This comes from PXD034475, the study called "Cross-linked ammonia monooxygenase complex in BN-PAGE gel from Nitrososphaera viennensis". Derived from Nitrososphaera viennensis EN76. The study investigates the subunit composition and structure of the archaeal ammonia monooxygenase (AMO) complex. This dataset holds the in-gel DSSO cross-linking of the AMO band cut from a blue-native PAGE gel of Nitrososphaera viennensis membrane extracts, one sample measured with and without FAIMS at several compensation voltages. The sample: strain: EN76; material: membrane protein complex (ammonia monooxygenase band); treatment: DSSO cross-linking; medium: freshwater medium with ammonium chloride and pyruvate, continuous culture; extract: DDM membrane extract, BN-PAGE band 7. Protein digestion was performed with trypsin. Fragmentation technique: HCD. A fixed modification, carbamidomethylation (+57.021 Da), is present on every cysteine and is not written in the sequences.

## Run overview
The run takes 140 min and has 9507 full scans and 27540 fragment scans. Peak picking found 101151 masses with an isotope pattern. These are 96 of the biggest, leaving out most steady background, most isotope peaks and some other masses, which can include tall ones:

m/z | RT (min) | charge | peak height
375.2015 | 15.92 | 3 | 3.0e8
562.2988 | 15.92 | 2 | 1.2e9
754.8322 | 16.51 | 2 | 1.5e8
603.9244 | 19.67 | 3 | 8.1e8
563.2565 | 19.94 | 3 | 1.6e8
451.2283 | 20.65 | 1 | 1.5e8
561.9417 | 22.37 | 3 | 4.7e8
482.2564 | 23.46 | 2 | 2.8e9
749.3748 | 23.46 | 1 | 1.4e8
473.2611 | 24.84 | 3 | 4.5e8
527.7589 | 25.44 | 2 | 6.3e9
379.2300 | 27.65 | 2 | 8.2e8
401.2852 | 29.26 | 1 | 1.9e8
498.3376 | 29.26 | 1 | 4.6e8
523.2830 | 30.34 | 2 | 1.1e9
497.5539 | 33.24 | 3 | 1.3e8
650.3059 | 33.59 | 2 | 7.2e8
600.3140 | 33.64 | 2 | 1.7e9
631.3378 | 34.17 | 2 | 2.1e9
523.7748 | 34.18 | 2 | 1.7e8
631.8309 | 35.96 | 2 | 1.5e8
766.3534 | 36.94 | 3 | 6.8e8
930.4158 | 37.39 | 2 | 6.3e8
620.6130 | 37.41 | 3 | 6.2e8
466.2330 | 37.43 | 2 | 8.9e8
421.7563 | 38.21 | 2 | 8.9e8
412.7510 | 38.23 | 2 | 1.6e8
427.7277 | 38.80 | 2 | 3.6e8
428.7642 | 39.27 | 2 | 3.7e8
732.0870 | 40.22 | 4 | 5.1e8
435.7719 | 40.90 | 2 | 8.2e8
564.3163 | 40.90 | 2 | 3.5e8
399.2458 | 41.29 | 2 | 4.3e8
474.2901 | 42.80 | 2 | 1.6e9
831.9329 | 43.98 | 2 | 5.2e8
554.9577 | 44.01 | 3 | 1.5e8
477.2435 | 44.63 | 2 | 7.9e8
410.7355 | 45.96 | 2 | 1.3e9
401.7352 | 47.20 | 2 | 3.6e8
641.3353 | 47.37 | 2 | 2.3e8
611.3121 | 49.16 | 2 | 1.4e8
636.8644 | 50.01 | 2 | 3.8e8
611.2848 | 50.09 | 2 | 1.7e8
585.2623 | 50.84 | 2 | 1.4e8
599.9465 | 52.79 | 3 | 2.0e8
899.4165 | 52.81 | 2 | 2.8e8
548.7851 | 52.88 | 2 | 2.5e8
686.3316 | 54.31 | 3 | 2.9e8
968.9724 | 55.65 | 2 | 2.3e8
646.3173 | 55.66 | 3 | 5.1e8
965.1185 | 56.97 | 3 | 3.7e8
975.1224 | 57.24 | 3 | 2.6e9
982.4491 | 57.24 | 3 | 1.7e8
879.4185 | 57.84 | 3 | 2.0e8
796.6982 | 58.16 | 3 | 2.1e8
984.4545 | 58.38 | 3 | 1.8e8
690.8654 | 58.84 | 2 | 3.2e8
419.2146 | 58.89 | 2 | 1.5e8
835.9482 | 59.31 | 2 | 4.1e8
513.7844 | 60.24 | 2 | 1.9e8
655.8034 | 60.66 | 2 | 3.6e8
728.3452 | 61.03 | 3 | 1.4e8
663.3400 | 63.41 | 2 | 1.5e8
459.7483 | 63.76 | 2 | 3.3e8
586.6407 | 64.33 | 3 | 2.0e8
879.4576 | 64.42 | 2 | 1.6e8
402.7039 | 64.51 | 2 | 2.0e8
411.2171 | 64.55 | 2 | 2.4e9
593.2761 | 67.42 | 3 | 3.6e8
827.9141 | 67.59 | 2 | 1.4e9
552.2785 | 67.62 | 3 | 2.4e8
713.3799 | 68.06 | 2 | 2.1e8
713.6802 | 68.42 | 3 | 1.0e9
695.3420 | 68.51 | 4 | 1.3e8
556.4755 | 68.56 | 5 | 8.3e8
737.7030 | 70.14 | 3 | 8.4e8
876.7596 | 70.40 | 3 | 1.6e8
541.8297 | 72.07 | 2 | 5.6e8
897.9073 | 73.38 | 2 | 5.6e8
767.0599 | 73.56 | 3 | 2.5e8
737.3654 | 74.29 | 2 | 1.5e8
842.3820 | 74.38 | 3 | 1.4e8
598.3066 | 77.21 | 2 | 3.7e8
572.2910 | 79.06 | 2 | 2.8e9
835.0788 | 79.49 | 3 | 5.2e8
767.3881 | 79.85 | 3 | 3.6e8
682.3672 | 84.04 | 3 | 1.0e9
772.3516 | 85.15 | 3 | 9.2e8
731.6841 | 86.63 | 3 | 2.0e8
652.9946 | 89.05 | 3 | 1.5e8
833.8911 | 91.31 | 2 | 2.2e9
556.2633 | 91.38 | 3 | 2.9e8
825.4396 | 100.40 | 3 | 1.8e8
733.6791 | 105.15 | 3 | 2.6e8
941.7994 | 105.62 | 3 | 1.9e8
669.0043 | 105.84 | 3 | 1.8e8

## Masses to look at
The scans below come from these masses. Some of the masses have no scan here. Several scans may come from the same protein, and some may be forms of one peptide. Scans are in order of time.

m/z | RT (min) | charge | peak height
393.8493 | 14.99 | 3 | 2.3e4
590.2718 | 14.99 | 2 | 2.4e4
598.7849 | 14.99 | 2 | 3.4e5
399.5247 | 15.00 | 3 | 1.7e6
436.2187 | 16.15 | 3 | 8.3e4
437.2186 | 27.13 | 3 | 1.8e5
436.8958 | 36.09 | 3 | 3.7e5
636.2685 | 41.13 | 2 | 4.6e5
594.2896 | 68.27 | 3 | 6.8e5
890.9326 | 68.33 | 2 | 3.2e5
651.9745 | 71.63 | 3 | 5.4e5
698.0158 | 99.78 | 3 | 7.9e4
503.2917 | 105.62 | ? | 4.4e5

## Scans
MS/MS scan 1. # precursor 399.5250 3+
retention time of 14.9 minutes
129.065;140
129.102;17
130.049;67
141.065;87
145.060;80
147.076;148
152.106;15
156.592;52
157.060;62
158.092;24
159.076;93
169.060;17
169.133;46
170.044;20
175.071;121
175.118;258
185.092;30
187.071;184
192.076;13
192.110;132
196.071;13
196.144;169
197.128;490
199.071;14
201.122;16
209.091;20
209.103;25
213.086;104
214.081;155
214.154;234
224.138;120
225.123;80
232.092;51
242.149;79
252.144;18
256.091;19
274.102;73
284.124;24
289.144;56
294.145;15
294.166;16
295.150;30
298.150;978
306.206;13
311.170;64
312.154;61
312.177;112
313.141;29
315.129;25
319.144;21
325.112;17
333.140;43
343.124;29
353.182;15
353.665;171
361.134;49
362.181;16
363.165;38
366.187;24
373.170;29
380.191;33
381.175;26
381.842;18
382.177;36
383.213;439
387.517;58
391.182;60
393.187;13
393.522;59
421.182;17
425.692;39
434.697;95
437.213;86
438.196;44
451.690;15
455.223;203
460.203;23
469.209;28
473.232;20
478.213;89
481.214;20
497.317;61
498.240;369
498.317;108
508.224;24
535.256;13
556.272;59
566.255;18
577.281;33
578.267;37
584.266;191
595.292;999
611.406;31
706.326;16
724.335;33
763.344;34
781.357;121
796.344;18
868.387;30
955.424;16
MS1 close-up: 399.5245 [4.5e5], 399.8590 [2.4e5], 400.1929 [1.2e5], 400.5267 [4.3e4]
Assignments: y1 at 175.12; y2 at 312.18; y2++ at 156.59; y3 at 383.21; y3++ at 192.11; y4 at 498.24; y5 at 595.29; y5++ at 298.15; y6 at 724.34; y7 at 781.36; y7++ at 391.18; y8 at 868.39; y8++ at 434.70; y9 at 955.42; y9++ at 478.21; y9+++ at 319.14; b2 at 242.15; b5 at 473.23; y1-NH3 at 158.09; y2-H2O at 294.17; y2-NH3 at 295.15; y3-NH3 at 366.19; y4-NH3 at 481.21; y5-H2O at 577.28; y5-NH3 at 578.27; y5-H2O++ at 289.14; y6-H2O at 706.33; y6-H2O++ at 353.67; y7-H2O at 763.34; y7-H2O++ at 382.18; y8-H2O++ at 425.69; y9-H2O++ at 469.21; b2-H2O at 224.14; b2-NH3 at 225.12; b3-H2O at 311.17; b3-NH3 at 312.15; b5-H2O at 455.22; b6-H2O at 584.27; b8-H2O at 796.34; a2 at 214.15; parent-H2O+++ at 393.52; internal-SG at 145.06; internal-SS-CO at 147.08; internal-SS-H2O at 157.06; internal-GE-CO at 159.08; internal-GE-H2O at 169.06; internal-SS at 175.07; internal-PD-CO at 185.09; internal-GE at 187.07; internal-LS at 201.12; internal-AH at 209.10; internal-PD at 213.09; internal-SSG-H2O at 214.08; internal-SSG at 232.09; internal-SGE-H2O at 256.09; internal-SGE at 274.10; internal-GEP at 284.12; internal-SSGE at 361.13; internal-PDAH at 421.18
Putative peptide: QLSSGEPDAHR, 0.99
Protein: Uncharacterized protein (NVIE_024640, A0A060HML0)

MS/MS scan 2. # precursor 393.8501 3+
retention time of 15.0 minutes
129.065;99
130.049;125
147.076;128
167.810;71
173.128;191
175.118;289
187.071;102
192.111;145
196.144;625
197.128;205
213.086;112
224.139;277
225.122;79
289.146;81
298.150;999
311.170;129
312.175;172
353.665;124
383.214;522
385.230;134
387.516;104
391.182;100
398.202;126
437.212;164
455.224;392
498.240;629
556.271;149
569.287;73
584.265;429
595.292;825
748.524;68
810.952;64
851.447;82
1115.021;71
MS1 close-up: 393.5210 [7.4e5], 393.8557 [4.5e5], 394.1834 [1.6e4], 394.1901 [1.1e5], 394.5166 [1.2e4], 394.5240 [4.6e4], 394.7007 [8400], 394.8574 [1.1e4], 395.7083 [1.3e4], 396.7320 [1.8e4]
Relative to scan 1, the neutral mass is about 17.02 Da lighter. Shared peaks include that scan's y1, y2, y3, y3++, y4, y5, y5++ and y7++. Moved by the same mass: that scan's b2 to 225.12.
Assignments: y1 at 175.12; y2 at 312.18; y3 at 383.21; y3++ at 192.11; y4 at 498.24; y5 at 595.29; y5++ at 298.15; y7++ at 391.18; b2 at 225.12; y5-H2O++ at 289.15; y6-H2O++ at 353.67; a2 at 197.13; internal-GE at 187.07; internal-PD at 213.09
Putative peptide: [Gln->pyro-Glu]-QLSSGEPDAHR, 0.99
Protein: Uncharacterized protein (NVIE_024640, A0A060HML0)

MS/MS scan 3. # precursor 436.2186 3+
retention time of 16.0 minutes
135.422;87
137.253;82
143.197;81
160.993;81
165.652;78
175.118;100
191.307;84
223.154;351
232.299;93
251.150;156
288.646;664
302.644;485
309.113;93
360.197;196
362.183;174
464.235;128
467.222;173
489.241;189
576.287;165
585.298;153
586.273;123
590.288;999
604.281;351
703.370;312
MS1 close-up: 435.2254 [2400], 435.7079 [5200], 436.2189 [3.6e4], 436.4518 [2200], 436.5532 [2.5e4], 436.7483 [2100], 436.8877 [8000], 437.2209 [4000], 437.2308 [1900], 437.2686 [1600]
Assignments: y1 at 175.12; y3 at 360.20; y4 at 489.24; y5 at 590.29; y6 at 703.37; y8++ at 464.24; y10++ at 585.30; b2 at 251.15; b4 at 467.22; b5 at 604.28; b5++ at 302.64; y10-H2O++ at 576.29; b3-H2O at 362.18; b5-H2O at 586.27; a2 at 223.15
Putative peptide: HIESHLTEQGR, 0.99
Protein: 2,3-bisphosphoglycerate-dependent phosphoglycerate mutase (gpmB, A0A060HNI8)

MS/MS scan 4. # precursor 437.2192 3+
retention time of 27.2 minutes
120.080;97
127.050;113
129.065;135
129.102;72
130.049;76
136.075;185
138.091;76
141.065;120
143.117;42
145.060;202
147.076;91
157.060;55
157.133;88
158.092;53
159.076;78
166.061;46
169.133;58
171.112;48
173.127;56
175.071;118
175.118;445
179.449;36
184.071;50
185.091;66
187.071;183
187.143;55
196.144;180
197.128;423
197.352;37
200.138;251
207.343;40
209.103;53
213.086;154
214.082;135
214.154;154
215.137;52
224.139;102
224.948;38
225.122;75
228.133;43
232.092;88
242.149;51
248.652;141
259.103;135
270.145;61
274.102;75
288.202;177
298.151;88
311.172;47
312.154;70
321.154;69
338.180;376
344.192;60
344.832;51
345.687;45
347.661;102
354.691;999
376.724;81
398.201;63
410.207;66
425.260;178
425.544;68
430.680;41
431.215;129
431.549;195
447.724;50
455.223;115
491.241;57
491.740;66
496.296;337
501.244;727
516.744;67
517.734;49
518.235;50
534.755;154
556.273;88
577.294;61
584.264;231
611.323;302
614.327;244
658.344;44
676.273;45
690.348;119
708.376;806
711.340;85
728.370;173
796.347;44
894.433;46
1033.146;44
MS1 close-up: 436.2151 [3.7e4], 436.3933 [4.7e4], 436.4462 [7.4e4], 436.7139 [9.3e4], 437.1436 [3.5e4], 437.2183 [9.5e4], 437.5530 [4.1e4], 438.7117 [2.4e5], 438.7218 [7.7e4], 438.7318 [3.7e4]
Relative to scan 1, this peptide measures about 113.08 Da heavier. Shared peaks include that scan's b2. Moved by the same mass, divided by the ion's charge: scan 1's y1 to 288.20 (y2 here), y2 to 425.26 (y3 here), y3 to 496.30 (y4 here), y3++ to 248.65 (y4++ here), y4 to 611.32 (y5 here).
Assignments: y2 at 288.20; y3 at 425.26; y4 at 496.30; y4++ at 248.65; y5 at 611.32; y6 at 708.38; y6++ at 354.69; y8 at 894.43; y8++ at 447.72; y9++ at 491.24; y10++ at 534.76; b2 at 242.15; y6-H2O++ at 345.69; y7-H2O++ at 410.21; b2-H2O at 224.14; b2-NH3 at 225.12; b3-H2O at 311.17; b3-NH3 at 312.15; b4-H2O at 398.20; b5-H2O at 455.22; b6-H2O at 584.26; b8-H2O at 796.35; a2 at 214.15; parent-H2O+++ at 431.22; internal-SSG-H2O at 214.08; internal-SSG at 232.09; internal-SGE at 274.10; parent-H2O+++ isotope at 431.55; y9++ isotope at 491.74
Putative peptide: QLSSGEPDAHRL, 0.99
Protein: Uncharacterized protein (NVIE_024640, A0A060HML0)

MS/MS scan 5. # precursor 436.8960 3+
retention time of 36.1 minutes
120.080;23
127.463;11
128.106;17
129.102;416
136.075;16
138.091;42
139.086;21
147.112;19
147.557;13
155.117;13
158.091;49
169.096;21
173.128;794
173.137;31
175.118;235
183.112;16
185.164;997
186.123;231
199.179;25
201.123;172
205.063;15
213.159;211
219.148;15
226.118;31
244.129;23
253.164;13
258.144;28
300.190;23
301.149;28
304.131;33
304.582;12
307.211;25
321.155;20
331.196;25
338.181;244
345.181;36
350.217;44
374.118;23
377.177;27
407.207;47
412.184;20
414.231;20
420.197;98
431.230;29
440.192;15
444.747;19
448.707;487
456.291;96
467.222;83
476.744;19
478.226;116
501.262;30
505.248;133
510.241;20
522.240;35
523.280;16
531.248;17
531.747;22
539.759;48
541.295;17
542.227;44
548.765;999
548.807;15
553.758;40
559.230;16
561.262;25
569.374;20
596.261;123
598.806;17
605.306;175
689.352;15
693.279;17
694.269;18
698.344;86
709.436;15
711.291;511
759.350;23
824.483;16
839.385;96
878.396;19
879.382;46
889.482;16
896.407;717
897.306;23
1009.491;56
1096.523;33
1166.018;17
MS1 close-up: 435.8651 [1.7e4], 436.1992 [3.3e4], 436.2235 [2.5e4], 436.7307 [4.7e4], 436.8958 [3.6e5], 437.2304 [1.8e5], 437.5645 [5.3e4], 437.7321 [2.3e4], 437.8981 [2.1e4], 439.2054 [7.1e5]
Assignments: y1 at 175.12; y2 at 338.18; y3 at 467.22; y4 at 596.26; y5 at 711.29; y6 at 839.39; y6++ at 420.20; y7 at 896.41; y7++ at 448.71; y8 at 1009.49; y8++ at 505.25; y9 at 1096.52; y9++ at 548.77; y10++ at 605.31; b2 at 213.16; b3 at 300.19; y1-NH3 at 158.09; y2-NH3 at 321.16; y5-H2O at 693.28; y5-NH3 at 694.27; y7-H2O at 878.40; y7-NH3 at 879.38; y7-NH3++ at 440.19; y9-H2O++ at 539.76; a2 at 185.16; internal-IS-CO at 173.13; internal-IS-H2O at 183.11; internal-GK at 186.12; internal-IS at 201.12; internal-KD at 244.13; internal-SLG at 258.14; internal-GKD at 301.15; internal-DEE at 374.12; internal-LGKD at 414.23; imm. Y at 136.08
Putative peptide: VISLGKDEEYR, 0.99
Protein: Putative ubiquinone/menaquinone biosynthesis methyltransferase UbiE (ubiE2, A0A060HGL7)

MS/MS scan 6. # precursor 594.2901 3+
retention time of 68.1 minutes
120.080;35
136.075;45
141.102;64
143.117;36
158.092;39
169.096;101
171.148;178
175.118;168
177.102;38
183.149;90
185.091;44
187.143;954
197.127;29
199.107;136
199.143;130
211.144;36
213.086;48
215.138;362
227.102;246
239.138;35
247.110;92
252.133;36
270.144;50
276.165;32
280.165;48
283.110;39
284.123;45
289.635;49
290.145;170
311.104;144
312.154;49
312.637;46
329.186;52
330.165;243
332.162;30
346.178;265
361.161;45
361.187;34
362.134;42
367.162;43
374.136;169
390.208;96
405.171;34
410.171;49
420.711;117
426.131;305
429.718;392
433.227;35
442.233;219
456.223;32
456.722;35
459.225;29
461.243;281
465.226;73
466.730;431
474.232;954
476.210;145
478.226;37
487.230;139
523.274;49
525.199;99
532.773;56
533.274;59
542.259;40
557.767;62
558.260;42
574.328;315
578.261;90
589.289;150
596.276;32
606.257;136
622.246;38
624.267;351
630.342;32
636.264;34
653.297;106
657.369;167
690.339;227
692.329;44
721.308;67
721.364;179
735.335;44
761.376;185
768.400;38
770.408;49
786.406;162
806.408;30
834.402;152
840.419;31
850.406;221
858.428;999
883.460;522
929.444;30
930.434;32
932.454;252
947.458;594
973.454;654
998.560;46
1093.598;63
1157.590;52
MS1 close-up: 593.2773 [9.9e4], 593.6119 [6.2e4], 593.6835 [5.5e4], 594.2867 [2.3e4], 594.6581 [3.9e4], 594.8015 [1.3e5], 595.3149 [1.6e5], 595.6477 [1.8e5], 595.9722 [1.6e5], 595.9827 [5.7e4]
Assignments: y1 at 175.12; y2 at 276.17; y3 at 390.21; y4 at 461.24; y5 at 574.33; y6 at 721.36; y6++ at 361.19; y7 at 850.41; y8 at 947.46; y8++ at 474.23; y10 at 1157.59; b2 at 199.14; b3 at 346.18; b5 at 624.27; b7 at 834.40; y1-NH3 at 158.09; y6-CH4SO at 657.37; y6-CH4SO++ at 329.19; y7-CH4SO at 786.41; y8-CH4SO at 883.46; y8-H2O at 929.44; y8-NH3 at 930.43; y8-CH4SO++ at 442.23; y8-H2O++ at 465.23; y10-CH4SO at 1093.60; b5-H2O at 606.26; b7-CH4SO at 770.41; a2 at 171.15; a5 at 596.28; a7 at 806.41; internal-M[Oxidation]LA at 332.16; internal-PEM[Oxidation] at 374.14; internal-VM[Oxidation]Y at 410.17; internal-M[Oxidation]YD at 426.13; internal-VM[Oxidation]YD at 525.20; internal-PEM[Oxidation]LA at 558.26; imm. Y at 136.08
Putative peptide: VVM[Oxidation]YDPLPEM[Oxidation]LANTR, 0.99
Protein: Putative ubiquinone/menaquinone biosynthesis methyltransferase UbiE (ubiE2, A0A060HGL7)

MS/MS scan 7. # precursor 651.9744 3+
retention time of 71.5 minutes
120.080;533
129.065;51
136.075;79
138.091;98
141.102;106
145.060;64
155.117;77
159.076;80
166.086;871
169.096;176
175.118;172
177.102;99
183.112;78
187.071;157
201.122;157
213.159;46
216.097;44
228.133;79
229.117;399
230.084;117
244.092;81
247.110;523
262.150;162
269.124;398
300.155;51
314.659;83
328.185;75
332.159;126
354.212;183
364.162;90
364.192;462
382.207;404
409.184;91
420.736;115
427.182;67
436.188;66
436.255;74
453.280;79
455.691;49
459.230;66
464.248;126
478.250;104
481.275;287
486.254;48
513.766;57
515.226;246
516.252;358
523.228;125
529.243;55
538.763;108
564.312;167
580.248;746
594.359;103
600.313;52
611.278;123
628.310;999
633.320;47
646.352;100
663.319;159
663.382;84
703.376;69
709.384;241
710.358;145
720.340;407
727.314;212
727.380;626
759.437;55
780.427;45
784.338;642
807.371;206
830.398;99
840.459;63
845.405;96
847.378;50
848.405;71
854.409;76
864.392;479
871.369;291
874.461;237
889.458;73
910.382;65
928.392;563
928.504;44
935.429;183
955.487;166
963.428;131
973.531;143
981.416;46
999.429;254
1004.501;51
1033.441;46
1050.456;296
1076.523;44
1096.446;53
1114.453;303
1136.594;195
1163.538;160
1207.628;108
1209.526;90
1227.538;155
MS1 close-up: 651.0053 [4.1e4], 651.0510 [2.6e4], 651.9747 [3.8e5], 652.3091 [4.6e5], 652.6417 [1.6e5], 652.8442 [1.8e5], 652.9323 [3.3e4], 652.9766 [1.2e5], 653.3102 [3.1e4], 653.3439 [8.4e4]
Assignments: y1 at 175.12; y2 at 262.15; y3 at 409.18; y4 at 523.23; y5 at 580.25; y6 at 727.31; y6++ at 364.16; y7 at 784.34; y8 at 871.37; y8++ at 436.19; y9 at 928.39; y10 at 999.43; y11 at 1114.45; y12 at 1227.54; y17++ at 854.41; b2 at 247.11; b5 at 515.23; b6 at 628.31; b7 at 727.38; b8 at 840.46; b9 at 955.49; y4-CH4SO at 459.23; y5-CH4SO at 516.25; y6-CH4SO at 663.32; y7-CH4SO at 720.34; y8-CH4SO at 807.37; y8-H2O++ at 427.18; y9-CH4SO at 864.39; y9-H2O at 910.38; y9-H2O++ at 455.69; y10-CH4SO at 935.43; y10-H2O at 981.42; y11-CH4SO at 1050.46; y11-H2O at 1096.45; y12-CH4SO at 1163.54; y12-H2O at 1209.53; y17-H2O++ at 845.41; b2-CH4SO at 183.11; b6-CH4SO at 564.31; b6-NH3 at 611.28; b7-CH4SO at 663.38; b7-NH3 at 710.36; a6 at 600.31; internal-AG at 129.07; internal-GS at 145.06; internal-DA-CO at 159.08; internal-DA at 187.07; internal-LD-CO at 201.12; internal-LV at 213.16; internal-AGS at 216.10; internal-NL at 228.13; internal-LD at 229.12; internal-DAG at 244.09; internal-PGN at 269.12; internal-LDA at 300.16; internal-VLD at 328.19; internal-PGNL at 382.21; internal-PGNLV at 481.28; internal-PGNLVL at 594.36; imm. F at 120.08
Putative peptide: VM[Oxidation]PGNLVLDAGSGFGNM[Oxidation]SR, 0.99
Protein: Putative ubiquinone/menaquinone biosynthesis methyltransferase UbiE (ubiE2, A0A060HGL7)

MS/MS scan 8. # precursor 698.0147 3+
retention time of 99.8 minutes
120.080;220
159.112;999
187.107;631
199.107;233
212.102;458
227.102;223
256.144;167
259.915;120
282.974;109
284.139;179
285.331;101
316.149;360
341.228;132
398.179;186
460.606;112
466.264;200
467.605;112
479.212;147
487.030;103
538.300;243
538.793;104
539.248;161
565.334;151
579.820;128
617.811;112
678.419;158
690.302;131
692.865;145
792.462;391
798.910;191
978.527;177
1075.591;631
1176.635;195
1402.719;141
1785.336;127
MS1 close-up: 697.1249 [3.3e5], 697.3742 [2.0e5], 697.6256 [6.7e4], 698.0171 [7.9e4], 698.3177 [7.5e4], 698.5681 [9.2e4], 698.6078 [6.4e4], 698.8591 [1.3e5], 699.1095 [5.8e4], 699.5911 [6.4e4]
Assignments: y4 at 466.26; y5 at 565.33; y6 at 678.42; y7 at 792.46; y8 at 978.53; y9 at 1075.59; y9++ at 538.30; y10 at 1176.64; y12 at 1402.72; b2 at 187.11; b3 at 316.15; b4 at 479.21; b6 at 690.30; y10-H2O++ at 579.82; y12-H2O++ at 692.87; y14-NH3++ at 798.91; a2 at 159.11; internal-TP at 199.11; internal-PN at 212.10; internal-PE at 227.10; internal-PW-CO at 256.14; internal-PW at 284.14; internal-PWN at 398.18; internal-PNPET at 539.25; imm. F at 120.08
Putative peptide: SVEYPNPETPWNLVFATK, 0.99
Protein: Uncharacterized protein (NVIE_018480, A0A060HLK2)

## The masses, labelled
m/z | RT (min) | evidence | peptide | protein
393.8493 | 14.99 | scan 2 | [Gln->pyro-Glu]-QLSSGEPDAHR | Uncharacterized protein (A0A060HML0)
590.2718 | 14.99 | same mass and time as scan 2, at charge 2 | [Gln->pyro-Glu]-QLSSGEPDAHR | Uncharacterized protein (A0A060HML0)
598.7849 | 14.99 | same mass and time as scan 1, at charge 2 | QLSSGEPDAHR | Uncharacterized protein (A0A060HML0)
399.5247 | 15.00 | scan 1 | QLSSGEPDAHR | Uncharacterized protein (A0A060HML0)
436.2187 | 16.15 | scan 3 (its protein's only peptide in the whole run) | HIESHLTEQGR | gpmB (rests on one peptide)
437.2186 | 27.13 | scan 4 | QLSSGEPDAHRL | Uncharacterized protein (A0A060HML0)
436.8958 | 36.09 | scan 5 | VISLGKDEEYR | ubiE2
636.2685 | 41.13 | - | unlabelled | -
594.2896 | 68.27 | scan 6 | VVM[Oxidation]YDPLPEM[Oxidation]LANTR | ubiE2
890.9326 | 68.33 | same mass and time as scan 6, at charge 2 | VVM[Oxidation]YDPLPEM[Oxidation]LANTR | ubiE2
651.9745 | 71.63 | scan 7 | VM[Oxidation]PGNLVLDAGSGFGNM[Oxidation]SR | ubiE2
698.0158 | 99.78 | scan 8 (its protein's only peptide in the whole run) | SVEYPNPETPWNLVFATK | Uncharacterized protein (A0A060HLK2) (rests on one peptide)
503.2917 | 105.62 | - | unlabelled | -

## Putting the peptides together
- Scans 1, 2 and 4: 2 peptides of Uncharacterized protein (NVIE_024640, A0A060HML0). These scans cover residues 60-71 of its 80 residues.
- Scans 5, 6 and 7: 3 peptides of Putative ubiquinone/menaquinone biosynthesis methyltransferase UbiE (ubiE2, A0A060HGL7). These scans cover residues 29-39, 47-65 and 77-91 of its 234 residues.